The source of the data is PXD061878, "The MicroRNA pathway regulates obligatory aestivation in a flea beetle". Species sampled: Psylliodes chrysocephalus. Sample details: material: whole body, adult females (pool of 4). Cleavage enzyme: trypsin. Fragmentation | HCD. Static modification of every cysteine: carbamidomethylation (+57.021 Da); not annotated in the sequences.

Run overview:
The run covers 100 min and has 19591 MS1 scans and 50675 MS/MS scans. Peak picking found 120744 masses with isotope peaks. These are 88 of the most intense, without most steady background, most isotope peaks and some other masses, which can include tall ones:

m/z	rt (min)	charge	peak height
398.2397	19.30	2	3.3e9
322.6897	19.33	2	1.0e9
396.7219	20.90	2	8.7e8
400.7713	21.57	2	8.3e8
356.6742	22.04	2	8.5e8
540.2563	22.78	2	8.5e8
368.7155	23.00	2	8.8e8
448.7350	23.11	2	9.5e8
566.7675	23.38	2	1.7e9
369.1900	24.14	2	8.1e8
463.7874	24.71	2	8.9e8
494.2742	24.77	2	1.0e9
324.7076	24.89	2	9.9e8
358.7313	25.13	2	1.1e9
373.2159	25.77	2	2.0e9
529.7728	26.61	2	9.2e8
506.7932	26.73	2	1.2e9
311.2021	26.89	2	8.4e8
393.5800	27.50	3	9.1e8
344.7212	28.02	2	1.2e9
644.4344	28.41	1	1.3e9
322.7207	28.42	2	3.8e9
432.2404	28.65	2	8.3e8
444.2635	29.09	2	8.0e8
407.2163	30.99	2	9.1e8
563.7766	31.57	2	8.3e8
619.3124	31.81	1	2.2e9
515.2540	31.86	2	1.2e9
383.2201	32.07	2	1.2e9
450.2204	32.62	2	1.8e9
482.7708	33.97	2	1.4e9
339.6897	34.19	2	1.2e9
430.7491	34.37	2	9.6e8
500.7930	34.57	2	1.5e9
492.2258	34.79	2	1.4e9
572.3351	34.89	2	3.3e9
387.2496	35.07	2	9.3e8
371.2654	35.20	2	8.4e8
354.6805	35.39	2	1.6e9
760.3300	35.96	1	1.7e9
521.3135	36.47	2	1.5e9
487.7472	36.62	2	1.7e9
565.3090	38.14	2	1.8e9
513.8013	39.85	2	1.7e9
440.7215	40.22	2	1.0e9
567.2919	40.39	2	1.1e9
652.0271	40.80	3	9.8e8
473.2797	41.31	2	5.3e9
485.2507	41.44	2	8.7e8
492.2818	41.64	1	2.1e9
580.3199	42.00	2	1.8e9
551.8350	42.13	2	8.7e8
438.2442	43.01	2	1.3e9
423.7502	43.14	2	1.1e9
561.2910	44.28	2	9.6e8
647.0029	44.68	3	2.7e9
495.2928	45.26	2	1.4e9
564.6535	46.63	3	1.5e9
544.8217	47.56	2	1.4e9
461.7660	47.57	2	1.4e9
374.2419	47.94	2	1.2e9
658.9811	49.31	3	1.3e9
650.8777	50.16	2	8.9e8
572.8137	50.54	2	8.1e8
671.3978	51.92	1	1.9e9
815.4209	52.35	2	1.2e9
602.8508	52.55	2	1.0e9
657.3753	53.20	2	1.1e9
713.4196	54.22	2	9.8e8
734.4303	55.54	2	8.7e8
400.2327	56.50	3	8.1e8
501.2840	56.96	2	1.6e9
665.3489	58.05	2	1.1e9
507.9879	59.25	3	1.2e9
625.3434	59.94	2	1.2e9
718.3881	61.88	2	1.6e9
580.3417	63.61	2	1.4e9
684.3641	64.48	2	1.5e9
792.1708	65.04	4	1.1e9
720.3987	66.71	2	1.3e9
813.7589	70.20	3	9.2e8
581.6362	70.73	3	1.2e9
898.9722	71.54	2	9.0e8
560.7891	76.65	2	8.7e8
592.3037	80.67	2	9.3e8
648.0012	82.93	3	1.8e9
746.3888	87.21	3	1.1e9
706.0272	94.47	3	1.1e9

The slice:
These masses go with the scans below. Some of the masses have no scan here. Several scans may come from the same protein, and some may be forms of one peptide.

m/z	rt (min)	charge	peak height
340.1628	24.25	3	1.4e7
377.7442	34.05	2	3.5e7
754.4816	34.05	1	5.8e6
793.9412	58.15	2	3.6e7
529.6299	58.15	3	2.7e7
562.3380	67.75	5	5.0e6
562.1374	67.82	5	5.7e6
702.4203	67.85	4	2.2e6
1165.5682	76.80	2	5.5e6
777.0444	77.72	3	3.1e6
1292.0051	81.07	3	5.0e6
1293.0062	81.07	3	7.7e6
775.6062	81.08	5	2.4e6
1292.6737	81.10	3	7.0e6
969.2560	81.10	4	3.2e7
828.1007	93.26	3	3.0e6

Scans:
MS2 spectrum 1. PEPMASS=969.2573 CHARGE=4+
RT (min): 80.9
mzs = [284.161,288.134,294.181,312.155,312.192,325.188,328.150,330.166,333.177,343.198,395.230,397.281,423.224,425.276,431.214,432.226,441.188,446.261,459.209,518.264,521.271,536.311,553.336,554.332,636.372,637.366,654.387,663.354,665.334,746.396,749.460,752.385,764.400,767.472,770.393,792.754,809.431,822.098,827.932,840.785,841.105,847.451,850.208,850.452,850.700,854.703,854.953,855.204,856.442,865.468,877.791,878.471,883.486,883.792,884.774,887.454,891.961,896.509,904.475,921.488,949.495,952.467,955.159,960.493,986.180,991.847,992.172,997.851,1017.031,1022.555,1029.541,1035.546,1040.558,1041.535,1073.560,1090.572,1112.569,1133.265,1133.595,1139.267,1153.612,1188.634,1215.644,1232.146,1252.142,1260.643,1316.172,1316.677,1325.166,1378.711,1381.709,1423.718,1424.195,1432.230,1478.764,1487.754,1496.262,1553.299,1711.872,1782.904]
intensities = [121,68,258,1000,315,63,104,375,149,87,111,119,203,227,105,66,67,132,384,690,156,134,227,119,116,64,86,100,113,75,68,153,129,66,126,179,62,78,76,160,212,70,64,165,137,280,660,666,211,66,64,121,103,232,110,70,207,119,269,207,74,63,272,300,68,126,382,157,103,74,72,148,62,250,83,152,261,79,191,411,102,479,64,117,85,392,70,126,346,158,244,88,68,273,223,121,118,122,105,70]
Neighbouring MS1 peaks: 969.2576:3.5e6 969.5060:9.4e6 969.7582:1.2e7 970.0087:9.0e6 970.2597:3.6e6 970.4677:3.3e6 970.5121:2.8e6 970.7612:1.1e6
Top hit: DTIEPTLLQTLEGSPVFLHAGPFANIAHGSNSIIADK
P(correct): 99%
Alternatives: nothing close
Fragment matches: SPV internal (284.16); PTL-18 internal (294.18); b3-18 (312.16); PTL internal (312.19); LQT-18 internal (325.19); EPT internal (328.15); b3 (330.17); y3 (333.18); LQT internal (343.20); PTLL internal (425.28); a4 (431.21); y4 (446.26); b4 (459.21); y10^2 (521.27); PTLLQ internal (553.34); PTLLQT internal (654.39); b7-18 (752.39); b7 (770.39); y23^3 (792.75); y16^2 (827.93); y25^3 (840.79); y8 (847.45); y17^2 (856.44); b8-18 (865.47); b8 (883.49); y26^3 (883.79); y9-17 (887.45); y18^2 (891.96); y9 (904.48); y27^3 (921.49); y28^3 (955.16); y19^2 (960.49); y29^3 (997.85); y20^2 (1017.03); y30^3 (1035.55); y10 (1041.54); b20-17^2 (1073.56); y21^2 (1090.57); b10 (1112.57); y33^3 (1139.27); y23^2 (1188.63); y24^2 (1232.15); y25-17^2 (1252.14); y25^2 (1260.64); b25-18^2 (1316.17); b25-17^2 (1316.68); b25^2 (1325.17); b26^2 (1381.71); y28-17^2 (1423.72); y28^2 (1432.23); y29-17^2 (1487.75); y29^2 (1496.26); y17 (1711.87); y18 (1782.90)

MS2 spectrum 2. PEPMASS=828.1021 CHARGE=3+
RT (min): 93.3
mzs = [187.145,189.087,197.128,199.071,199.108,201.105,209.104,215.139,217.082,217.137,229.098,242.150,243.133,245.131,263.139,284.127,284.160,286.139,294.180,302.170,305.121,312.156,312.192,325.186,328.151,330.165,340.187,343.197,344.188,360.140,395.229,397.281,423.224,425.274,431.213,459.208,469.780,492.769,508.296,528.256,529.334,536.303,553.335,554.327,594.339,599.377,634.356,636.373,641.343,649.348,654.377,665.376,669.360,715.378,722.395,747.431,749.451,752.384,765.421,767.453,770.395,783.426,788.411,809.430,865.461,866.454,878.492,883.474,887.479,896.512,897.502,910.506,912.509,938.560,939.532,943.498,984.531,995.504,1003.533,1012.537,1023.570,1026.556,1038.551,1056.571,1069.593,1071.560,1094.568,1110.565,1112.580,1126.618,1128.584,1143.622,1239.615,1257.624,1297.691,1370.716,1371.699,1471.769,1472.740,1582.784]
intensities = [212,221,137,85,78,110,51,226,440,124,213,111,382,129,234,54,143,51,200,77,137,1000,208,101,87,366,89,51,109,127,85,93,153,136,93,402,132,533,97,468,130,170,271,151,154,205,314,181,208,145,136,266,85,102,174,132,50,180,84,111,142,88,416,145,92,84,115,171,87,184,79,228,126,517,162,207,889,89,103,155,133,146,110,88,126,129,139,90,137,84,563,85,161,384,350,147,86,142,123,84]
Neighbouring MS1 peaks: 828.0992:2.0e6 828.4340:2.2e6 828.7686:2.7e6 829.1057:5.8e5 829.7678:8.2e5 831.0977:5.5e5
Against scan 1, the neutral mass is about 1391.72 Da lighter. Shared peaks include scan 1's b3, b4, b7, b8 and b10. Shifted by that mass, divided by the ion's charge: that scan's y23^2 to 492.77 (y9^2 here).
Top hit: DTIEPTLLQTLEGSPVFLHAGPF
P(correct): 99%
Alternatives: nothing close
Fragment matches: TI-28 internal (187.15); a2 (189.09); PV internal (197.13); b2-18 (199.07); PT internal (199.11); HA internal (209.10); TI internal (215.14); b2 (217.08); LQ internal (242.15); IE internal (243.13); y2 (263.14); SPV internal (284.16); PTL-18 internal (294.18); a3 (302.17); b3-18 (312.16); PTL internal (312.19); LQT-18 internal (325.19); EPT internal (328.15); b3 (330.17); IEP internal (340.19); LQT internal (343.20); PTLL internal (425.27); a4 (431.21); b4 (459.21); y9^2 (492.77); y5 (528.26); PTLLQ internal (553.34); PVFLH internal (594.34); y6 (641.34); PVFLHA internal (665.38); b7-18 (752.38); b7 (770.40); y7 (788.41); b8-18 (865.46); b8 (883.47); y8 (887.48); y9 (984.53); y19-18^2 (1003.53); y19^2 (1012.54); y10 (1071.56); b10-18 (1094.57); b10 (1112.58); y11 (1128.58); y12-18 (1239.62); y12 (1257.62); y13 (1370.72); y14 (1471.77); y15-17 (1582.78)

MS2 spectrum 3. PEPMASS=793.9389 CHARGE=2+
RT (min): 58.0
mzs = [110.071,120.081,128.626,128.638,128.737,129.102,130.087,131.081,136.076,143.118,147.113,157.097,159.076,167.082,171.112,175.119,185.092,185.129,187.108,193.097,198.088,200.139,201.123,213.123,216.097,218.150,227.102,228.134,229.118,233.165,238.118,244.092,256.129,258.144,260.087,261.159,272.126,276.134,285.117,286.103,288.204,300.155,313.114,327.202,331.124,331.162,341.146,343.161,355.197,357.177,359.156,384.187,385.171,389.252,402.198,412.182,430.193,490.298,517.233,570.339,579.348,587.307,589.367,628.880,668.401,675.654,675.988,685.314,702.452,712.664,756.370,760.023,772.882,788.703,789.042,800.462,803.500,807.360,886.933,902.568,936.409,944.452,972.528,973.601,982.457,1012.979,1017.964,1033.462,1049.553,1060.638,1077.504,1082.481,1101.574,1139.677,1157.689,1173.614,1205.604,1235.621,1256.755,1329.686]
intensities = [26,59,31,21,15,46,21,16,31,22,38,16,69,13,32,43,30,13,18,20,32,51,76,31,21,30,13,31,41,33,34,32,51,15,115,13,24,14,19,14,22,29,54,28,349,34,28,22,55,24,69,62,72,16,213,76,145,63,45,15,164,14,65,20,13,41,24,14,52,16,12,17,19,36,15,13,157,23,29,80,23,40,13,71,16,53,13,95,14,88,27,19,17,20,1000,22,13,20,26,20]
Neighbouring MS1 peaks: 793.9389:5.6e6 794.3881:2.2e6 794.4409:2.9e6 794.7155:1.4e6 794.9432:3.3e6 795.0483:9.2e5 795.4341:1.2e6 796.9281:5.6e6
Top hit: ASGDVPSAVTLVTTIR
P(correct): 99%
Alternatives: nothing close
Fragment matches: a2 (131.08); AV-28 internal (143.12); PS-28 internal (157.10); b2 (159.08); PS-18 internal (167.08); AV internal (171.11); y1 (175.12); PS internal (185.09); b3-18 (198.09); VT internal (201.12); b3 (216.10); PSA-18 internal (238.12); PSA internal (256.13); SAV internal (258.14); SGD internal (260.09); GDV internal (272.13); y2 (288.20); b4-18 (313.11); b4 (331.12); VPSA internal (355.20); SGDV internal (359.16); y3 (389.25); a5 (402.20); b5-18 (412.18); b5 (430.19); y4 (490.30); y11-18^2 (570.34); y11^2 (579.35); y5 (589.37); y12^2 (628.88); b8 (685.31); y6 (702.45); y7 (803.50); y8 (902.57); y9 (973.60); y10 (1060.64); y11-18 (1139.68); y11 (1157.69); y12 (1256.76)

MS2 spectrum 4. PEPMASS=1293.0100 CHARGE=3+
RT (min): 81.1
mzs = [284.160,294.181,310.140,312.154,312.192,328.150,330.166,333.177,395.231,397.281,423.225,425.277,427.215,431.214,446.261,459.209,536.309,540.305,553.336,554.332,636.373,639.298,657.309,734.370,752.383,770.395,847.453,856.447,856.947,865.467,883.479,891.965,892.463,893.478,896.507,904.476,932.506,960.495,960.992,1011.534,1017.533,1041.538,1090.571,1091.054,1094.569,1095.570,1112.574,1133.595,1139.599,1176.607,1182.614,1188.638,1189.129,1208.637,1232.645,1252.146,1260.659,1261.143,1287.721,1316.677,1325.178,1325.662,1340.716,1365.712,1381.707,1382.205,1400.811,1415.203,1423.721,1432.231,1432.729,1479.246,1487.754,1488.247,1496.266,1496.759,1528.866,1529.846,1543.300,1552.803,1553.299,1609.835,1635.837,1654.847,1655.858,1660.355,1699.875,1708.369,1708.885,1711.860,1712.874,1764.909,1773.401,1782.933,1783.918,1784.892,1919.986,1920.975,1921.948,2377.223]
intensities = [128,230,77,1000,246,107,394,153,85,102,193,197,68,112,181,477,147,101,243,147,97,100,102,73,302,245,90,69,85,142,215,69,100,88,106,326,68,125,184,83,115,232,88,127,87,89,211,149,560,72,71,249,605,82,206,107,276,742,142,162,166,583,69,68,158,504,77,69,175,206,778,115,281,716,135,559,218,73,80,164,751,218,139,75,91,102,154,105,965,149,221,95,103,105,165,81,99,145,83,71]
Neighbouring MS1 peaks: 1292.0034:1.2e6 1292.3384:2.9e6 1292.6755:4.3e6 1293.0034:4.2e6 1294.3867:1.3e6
Top hit: DTIEPTLLQTLEGSPVFLHAGPFAN[Deamidated]IAHGSNSIIADK picked at isotope +2
P(correct): 90%
Alternatives: nothing close
Fragment matches: SPV internal (284.16); PTL-18 internal (294.18); EPT-18 internal (310.14); b3-18 (312.15); PTL internal (312.19); EPT internal (328.15); b3 (330.17); y3 (333.18); PTLL internal (425.28); a4 (431.21); y4 (446.26); b4 (459.21); PTLLQ internal (553.34); b6-18 (639.30); b6 (657.31); b7-18 (752.38); b7 (770.40); y8 (847.45); y17^2 (856.95); b8-18 (865.47); b8 (883.48); y18^2 (892.46); y9 (904.48); y19^2 (960.99); b9 (1011.53); y20^2 (1017.53); y10 (1041.54); y21^2 (1091.05); b10-18 (1094.57); b10-17 (1095.57); b10 (1112.57); y34^3 (1182.61); y23^2 (1189.13); b11-17 (1208.64); b23^2 (1232.65); y25-18^2 (1252.15); y25^2 (1261.14); b25-18^2 (1316.68); b25^2 (1325.66); b26^2 (1382.21); y28-18^2 (1423.72); y28^2 (1432.73); y29-18^2 (1487.75); y29-17^2 (1488.25); y29^2 (1496.76); y30^2 (1553.30); y31^2 (1609.84); y16 (1655.86); y32^2 (1660.36); y33-18^2 (1699.88); y33^2 (1708.89); y17 (1712.87); y34-17^2 (1764.91); y34^2 (1773.40); y18 (1783.92); y19 (1920.98); y23 (2377.22)

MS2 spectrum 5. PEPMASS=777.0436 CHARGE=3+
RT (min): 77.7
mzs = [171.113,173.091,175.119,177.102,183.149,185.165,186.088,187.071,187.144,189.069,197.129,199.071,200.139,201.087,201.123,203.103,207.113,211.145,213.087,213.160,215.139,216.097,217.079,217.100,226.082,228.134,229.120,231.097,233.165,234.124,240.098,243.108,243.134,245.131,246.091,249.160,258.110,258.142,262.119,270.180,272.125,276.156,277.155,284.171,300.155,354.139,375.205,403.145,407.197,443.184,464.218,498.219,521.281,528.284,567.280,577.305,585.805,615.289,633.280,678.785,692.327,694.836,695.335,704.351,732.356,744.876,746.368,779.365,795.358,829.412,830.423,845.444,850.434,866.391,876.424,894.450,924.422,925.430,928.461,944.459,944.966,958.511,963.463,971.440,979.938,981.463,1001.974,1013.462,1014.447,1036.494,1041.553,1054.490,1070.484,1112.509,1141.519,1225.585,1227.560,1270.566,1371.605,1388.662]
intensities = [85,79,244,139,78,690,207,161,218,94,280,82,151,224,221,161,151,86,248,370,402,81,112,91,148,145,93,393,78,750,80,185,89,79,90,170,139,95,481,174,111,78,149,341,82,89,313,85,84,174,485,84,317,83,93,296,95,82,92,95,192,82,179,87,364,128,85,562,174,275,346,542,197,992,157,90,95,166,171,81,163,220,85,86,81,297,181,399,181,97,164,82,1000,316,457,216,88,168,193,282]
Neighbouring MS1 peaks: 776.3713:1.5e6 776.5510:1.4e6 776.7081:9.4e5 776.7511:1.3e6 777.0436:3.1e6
Top hit: LVGEEGFLITEAGFSSDIGMEK
P(correct): 99%
Alternatives: nothing close
Fragment matches: a2 (185.17); b2 (213.16); EAG-18 internal (240.10); EAG internal (258.11); y2-18 (258.14); b3 (270.18); y2 (276.16); y3 (407.20); y4 (464.22); b6-18 (567.28); y5 (577.31); y6 (692.33); b7 (732.36); y7 (779.37); b8 (845.44); y8 (866.39); b9 (958.51); y9 (1013.46); b10-18 (1041.55); y10 (1070.48); y11 (1141.52); y12 (1270.57); y13 (1371.61)

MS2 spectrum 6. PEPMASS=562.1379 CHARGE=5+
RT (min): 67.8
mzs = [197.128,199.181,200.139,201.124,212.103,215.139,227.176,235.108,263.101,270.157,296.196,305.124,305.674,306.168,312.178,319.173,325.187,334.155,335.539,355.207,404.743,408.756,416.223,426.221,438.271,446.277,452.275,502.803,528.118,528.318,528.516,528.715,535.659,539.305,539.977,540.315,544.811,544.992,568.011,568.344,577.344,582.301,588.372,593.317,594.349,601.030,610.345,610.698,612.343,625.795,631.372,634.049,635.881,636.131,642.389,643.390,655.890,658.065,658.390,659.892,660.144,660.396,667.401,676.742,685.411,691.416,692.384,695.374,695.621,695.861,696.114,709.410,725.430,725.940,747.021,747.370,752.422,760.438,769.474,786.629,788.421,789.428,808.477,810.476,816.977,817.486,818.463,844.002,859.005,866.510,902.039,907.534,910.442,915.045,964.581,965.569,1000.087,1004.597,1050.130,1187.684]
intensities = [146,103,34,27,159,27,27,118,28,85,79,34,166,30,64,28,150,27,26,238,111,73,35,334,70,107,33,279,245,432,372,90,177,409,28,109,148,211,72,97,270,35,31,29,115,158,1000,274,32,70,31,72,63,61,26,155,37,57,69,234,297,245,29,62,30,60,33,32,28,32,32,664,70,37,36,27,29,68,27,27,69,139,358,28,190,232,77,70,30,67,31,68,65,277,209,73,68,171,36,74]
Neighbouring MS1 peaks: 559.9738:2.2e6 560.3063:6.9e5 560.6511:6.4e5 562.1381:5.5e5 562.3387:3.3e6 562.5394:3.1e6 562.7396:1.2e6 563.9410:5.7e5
Top hit: GLPNILKHISNAVKFGIPVVVAINHR
P(correct): 90%
Alternatives: nothing close
Fragment matches: PV internal (197.13); IL-28 internal (199.18); IS internal (201.12); PN internal (212.10); IL internal (227.18); y4^2 (270.16); PVV internal (296.20); y5^2 (305.67); y2 (312.18); LPN internal (325.19); y9^3 (335.54); y6^2 (355.21); y7^2 (404.74); y3 (426.22); LPNI internal (438.27); AVKF internal (446.28); y9^2 (502.80); y24^5 (528.12); b10-18^2 (528.32); y4 (539.31); b15^3 (544.99); y5-17 (593.32); b11^2 (594.35); y5 (610.35); b18^3 (634.05); y6-17 (692.38); y6 (709.41); y13^2 (725.43); y7 (808.48); b15^2 (816.98); b15^2+i (817.49); y16-17^2 (859.01); b17^2 (902.04); y8 (907.53); b19^2 (1000.09); y9 (1004.60); b11 (1187.68)

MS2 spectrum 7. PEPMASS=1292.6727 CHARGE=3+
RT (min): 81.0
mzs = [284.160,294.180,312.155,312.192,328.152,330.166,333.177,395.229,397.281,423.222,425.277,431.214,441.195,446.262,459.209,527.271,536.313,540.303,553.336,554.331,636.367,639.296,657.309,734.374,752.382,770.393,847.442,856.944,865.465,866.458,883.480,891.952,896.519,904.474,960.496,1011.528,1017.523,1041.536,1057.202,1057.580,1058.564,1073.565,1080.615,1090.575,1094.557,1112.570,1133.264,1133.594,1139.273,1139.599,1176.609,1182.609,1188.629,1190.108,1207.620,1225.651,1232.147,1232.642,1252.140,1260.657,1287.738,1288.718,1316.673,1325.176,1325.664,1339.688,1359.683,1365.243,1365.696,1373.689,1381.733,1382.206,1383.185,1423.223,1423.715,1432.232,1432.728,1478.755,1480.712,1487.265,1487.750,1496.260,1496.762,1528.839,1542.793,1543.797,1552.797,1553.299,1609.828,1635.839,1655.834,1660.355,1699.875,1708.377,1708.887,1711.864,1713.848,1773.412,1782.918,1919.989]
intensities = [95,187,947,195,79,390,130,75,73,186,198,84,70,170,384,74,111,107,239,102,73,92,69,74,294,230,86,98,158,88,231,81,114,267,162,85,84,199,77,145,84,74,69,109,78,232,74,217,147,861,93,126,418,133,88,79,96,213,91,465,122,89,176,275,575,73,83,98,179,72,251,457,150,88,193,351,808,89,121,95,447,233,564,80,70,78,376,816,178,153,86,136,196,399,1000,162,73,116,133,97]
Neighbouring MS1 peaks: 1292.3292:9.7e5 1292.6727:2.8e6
Top hit: DTIEPTLLQ[Deamidated]TLEGSPVFLHAGPFANIAHGSNSIIADK picked at isotope +1
P(correct): 50%
Alternatives: DTIEPTLLQTLEGSPVFLHAGPFANIAHGSNSIIADK picked at isotope +2, 40%
Fragment matches for the leading candidate: SPV internal (284.16); PTL-18 internal (294.18); b3-18 (312.16); PTL internal (312.19); EPT internal (328.15); b3 (330.17); y3 (333.18); PTLL internal (425.28); a4 (431.21); b4-18 (441.20); y4 (446.26); b4 (459.21); b6-18 (639.30); b6 (657.31); b7-18 (752.38); b7 (770.39); y8 (847.44); b8-18 (865.47); b8 (883.48); y18^2 (891.95); y9 (904.47); y19^2 (960.50); y10 (1041.54); b20-18^2 (1073.57); y21^2 (1090.58); y11-18 (1094.56); y11 (1112.57); y34^3 (1182.61); y23^2 (1188.63); y12-18 (1207.62); y12 (1225.65); y24^2 (1232.15); y24^2+i (1232.64); y25-17^2 (1252.14); y25^2 (1260.66); b25-18^2 (1316.67); y26^2 (1325.18); b25^2 (1325.66); y13 (1339.69); b26-17^2 (1373.69); y27^2 (1381.73); b26^2 (1382.21); y28-18^2 (1423.22); y28-17^2 (1423.72); y28^2 (1432.23); y28^2+i (1432.73); y29-18^2 (1487.75); y29^2 (1496.76); y30^2 (1553.30); y31^2 (1609.83); y32^2 (1660.36); y33-18^2 (1699.88); y33^2 (1708.89); y17 (1711.86); y34^2 (1773.41); y18 (1782.92); y19 (1919.99)

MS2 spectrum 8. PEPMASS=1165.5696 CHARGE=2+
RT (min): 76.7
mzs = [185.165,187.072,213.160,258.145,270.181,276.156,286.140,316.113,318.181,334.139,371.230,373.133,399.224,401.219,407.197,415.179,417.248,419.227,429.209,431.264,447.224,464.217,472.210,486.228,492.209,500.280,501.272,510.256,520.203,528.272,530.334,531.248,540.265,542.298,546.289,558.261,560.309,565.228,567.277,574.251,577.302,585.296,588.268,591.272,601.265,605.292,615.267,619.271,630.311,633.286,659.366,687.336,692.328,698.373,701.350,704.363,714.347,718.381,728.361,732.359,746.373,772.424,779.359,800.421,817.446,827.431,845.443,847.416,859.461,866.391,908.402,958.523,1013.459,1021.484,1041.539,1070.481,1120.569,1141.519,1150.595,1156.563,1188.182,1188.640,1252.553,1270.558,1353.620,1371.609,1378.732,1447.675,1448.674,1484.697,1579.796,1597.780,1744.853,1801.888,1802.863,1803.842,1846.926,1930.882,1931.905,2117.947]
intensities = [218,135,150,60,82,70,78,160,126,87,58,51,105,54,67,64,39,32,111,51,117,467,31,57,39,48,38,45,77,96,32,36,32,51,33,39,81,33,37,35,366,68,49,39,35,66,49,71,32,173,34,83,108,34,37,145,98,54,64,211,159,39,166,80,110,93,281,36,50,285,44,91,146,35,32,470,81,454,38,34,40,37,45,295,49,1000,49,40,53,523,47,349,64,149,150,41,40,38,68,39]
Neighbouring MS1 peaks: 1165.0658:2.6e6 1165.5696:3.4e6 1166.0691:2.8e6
Top hit: LVGEEGFLITEAGFSSDIGMEK picked at isotope +1
P(correct): 99%
Alternatives: nothing close
Fragment matches: a2 (185.17); GE internal (187.07); b2 (213.16); y2-18 (258.15); b3 (270.18); y2 (276.16); VGE internal (286.14); GEE internal (316.11); GFL internal (318.18); EGF internal (334.14); a4 (371.23); GEEG internal (373.13); b4 (399.22); y3 (407.20); GFLI internal (431.26); EGFL internal (447.22); y4 (464.22); b5-18 (510.26); b5 (528.27); b6-18 (567.28); y5 (577.30); b6 (585.30); y6 (692.33); a7 (704.36); b7-18 (714.35); b7 (732.36); y7 (779.36); a8 (817.45); b8-18 (827.43); b8 (845.44); y8 (866.39); b9 (958.52); y9 (1013.46); y19-18^2 (1021.48); y10 (1070.48); y11 (1141.52); precursor-17^2 (1156.56); y12-18 (1252.55); y12 (1270.56); y13 (1371.61); y14 (1484.70); y15 (1597.78); y16 (1744.85); y17 (1801.89)

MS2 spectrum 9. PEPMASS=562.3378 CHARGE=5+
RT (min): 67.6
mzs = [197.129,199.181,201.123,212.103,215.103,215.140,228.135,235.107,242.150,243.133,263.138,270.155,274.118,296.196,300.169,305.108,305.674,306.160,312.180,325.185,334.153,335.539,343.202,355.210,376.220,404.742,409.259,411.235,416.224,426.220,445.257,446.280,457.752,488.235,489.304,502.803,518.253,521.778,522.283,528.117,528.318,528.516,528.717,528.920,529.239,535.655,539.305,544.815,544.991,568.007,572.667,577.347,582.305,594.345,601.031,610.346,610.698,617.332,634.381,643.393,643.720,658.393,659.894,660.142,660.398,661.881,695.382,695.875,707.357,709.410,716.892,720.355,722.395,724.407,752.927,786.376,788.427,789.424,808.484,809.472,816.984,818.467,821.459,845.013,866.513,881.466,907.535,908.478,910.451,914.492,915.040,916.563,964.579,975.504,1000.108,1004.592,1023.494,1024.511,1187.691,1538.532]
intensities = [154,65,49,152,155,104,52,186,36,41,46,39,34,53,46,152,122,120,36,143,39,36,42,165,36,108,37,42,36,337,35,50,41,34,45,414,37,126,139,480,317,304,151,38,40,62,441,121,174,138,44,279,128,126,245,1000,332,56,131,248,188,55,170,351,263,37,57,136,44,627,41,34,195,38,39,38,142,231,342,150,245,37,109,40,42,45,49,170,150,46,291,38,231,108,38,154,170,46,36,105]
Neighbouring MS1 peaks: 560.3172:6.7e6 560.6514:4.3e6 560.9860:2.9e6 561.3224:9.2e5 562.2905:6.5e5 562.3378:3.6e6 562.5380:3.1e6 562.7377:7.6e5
Top hit: GLPNILKHISNAVKFGIPVVVAINHR picked at isotope +1
P(correct): 90%
Alternatives: nothing close
Fragment matches: y4^2 (270.16); PVV internal (296.20); y5^2 (305.67); y2 (312.18); LPN internal (325.19); y9^3 (335.54); y6^2 (355.21); y7^2 (404.74); y3 (426.22); y9^2 (502.80); y4-17 (522.28); y24^5 (528.12); b10-18^2 (528.32); y4 (539.31); b15^3 (544.99); b11^2 (594.35); y5 (610.35); y6 (709.41); y7 (808.48); b15^2 (816.98); y8 (907.54); b19^2 (1000.11); y9 (1004.59); b11 (1187.69)

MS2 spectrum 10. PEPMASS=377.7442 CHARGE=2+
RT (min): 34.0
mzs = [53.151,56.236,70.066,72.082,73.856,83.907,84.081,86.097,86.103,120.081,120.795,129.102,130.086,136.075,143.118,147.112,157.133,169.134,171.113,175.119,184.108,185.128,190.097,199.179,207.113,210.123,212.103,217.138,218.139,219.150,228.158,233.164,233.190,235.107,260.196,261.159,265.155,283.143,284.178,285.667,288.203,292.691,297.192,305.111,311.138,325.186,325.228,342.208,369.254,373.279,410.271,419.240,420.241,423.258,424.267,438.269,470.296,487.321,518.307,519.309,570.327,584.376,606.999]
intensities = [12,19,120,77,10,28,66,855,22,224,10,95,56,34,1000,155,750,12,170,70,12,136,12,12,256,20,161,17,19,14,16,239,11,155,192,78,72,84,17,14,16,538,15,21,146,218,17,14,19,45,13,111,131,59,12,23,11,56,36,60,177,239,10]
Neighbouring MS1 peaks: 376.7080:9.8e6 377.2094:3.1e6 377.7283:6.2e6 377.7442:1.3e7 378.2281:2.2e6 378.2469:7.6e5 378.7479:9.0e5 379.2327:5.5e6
Top hit: GLPNILK
P(correct): 85%
Alternatives: other, 15%
Fragment matches: imm(P) (70.07); imm(K-17) (84.08); imm(L/I) (86.10); y1-18 (129.10); y1-17 (130.09); a2 (143.12); y1 (147.11); b2 (171.11); PN-28 internal (184.11); PN internal (212.10); y2 (260.20); y5-17^2 (284.18); y5^2 (292.69); LPN internal (325.19); y3 (373.28); LPNI internal (438.27); y4-17 (470.30); y4 (487.32); y5 (584.38)

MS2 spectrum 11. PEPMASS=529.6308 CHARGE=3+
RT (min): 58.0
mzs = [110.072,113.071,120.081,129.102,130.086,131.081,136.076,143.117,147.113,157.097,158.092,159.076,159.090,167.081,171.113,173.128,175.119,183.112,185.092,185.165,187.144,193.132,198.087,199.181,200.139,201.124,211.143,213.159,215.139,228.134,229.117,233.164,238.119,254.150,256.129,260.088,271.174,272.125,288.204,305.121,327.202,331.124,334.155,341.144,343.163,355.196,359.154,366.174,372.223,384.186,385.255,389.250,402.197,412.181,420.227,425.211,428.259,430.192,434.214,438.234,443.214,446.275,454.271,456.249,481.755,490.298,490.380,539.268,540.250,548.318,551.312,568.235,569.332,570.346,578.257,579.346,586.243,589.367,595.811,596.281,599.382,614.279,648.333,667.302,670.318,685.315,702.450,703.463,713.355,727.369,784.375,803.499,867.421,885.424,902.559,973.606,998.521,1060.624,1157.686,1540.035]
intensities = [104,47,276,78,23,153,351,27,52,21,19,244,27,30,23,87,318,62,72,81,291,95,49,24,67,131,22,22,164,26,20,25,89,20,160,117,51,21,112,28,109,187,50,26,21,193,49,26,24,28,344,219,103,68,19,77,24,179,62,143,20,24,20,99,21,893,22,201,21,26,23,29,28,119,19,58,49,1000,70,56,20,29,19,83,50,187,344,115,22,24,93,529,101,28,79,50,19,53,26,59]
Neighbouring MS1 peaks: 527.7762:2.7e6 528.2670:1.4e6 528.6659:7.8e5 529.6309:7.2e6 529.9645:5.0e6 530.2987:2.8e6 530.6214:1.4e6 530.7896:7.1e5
The same neutral mass as scan 3, in a different charge state and at about the same time. Recurring here: scan 3's y5, y6, y7, y8, y9, y10, y11 and y11^2.
Top hit: ASGDVPSAVTLVTTIR
P(correct): 99%
Alternatives: nothing close
Fragment matches: a2 (131.08); AV-28 internal (143.12); PS-28 internal (157.10); y1-17 (158.09); b2 (159.08); PS-18 internal (167.08); AV internal (171.11); VT-28 internal (173.13); y1 (175.12); VT-18 internal (183.11); PS internal (185.09); LV-28 internal (185.17); TL-28 internal (187.14); b3-18 (198.09); VT internal (201.12); LV internal (213.16); TL internal (215.14); PSA-18 internal (238.12); PSA internal (256.13); SGD internal (260.09); y2-17 (271.17); GDV internal (272.13); y2 (288.20); b4 (331.12); VPSA internal (355.20); SGDV internal (359.15); y3-17 (372.22); y3 (389.25); a5 (402.20); b5-18 (412.18); b5 (430.19); y4 (490.30); PSAVTL internal (569.33); y11-18^2 (570.35); y11^2 (579.35); y5 (589.37); b7 (614.28); b8-18 (667.30); b8 (685.32); y6 (702.45); b9 (784.38); y7 (803.50); b10-18 (867.42); b10 (885.42); y8 (902.56); y9 (973.61); b11 (998.52); y10 (1060.62); y11 (1157.69)

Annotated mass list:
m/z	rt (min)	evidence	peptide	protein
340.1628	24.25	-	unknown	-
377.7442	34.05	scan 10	GLPNILK	C-1-tetrahydrofolate synthase, cytoplasmic (A0A9P0GLG2)
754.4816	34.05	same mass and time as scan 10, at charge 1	GLPNILK	C-1-tetrahydrofolate synthase, cytoplasmic (A0A9P0GLG2)
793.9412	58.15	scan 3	ASGDVPSAVTLVTTIR	C-1-tetrahydrofolate synthase, cytoplasmic (A0A9P0GLG2)
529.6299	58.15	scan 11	ASGDVPSAVTLVTTIR	C-1-tetrahydrofolate synthase, cytoplasmic (A0A9P0GLG2)
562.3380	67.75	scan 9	GLPNILKHISNAVKFGIPVVVAINHR picked at isotope +1	C-1-tetrahydrofolate synthase, cytoplasmic (A0A9P0GLG2)
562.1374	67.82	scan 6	GLPNILKHISNAVKFGIPVVVAINHR	C-1-tetrahydrofolate synthase, cytoplasmic (A0A9P0GLG2)
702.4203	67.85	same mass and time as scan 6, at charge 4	GLPNILKHISNAVKFGIPVVVAINHR	C-1-tetrahydrofolate synthase, cytoplasmic (A0A9P0GLG2)
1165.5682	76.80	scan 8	LVGEEGFLITEAGFSSDIGMEK picked at isotope +1	C-1-tetrahydrofolate synthase, cytoplasmic (A0A9P0GLG2)
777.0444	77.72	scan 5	LVGEEGFLITEAGFSSDIGMEK	C-1-tetrahydrofolate synthase, cytoplasmic (A0A9P0GLG2)
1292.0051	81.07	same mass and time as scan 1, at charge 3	DTIEPTLLQTLEGSPVFLHAGPFANIAHGSNSIIADK	C-1-tetrahydrofolate synthase, cytoplasmic (A0A9P0GLG2)
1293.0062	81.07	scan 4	DTIEPTLLQTLEGSPVFLHAGPFAN[Deamidated]IAHGSNSIIADK picked at isotope +2	C-1-tetrahydrofolate synthase, cytoplasmic (A0A9P0GLG2)
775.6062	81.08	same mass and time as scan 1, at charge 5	DTIEPTLLQTLEGSPVFLHAGPFANIAHGSNSIIADK	C-1-tetrahydrofolate synthase, cytoplasmic (A0A9P0GLG2)
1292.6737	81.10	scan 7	DTIEPTLLQ[Deamidated]TLEGSPVFLHAGPFANIAHGSNSIIADK picked at isotope +1 (uncertain)	C-1-tetrahydrofolate synthase, cytoplasmic (A0A9P0GLG2)
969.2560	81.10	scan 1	DTIEPTLLQTLEGSPVFLHAGPFANIAHGSNSIIADK	C-1-tetrahydrofolate synthase, cytoplasmic (A0A9P0GLG2)
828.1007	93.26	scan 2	DTIEPTLLQTLEGSPVFLHAGPF	C-1-tetrahydrofolate synthase, cytoplasmic (A0A9P0GLG2)

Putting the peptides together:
- Scans 1, 2, 3, 4, 5, 6, 7, 8, 9, 10 and 11: 6 peptides of C-1-tetrahydrofolate synthase, cytoplasmic (PSYICH_LOCUS15104, A0A9P0GLG2). These scans cover residues 647-683, 688-709, 717-732 and 764-789 of its 965 residues.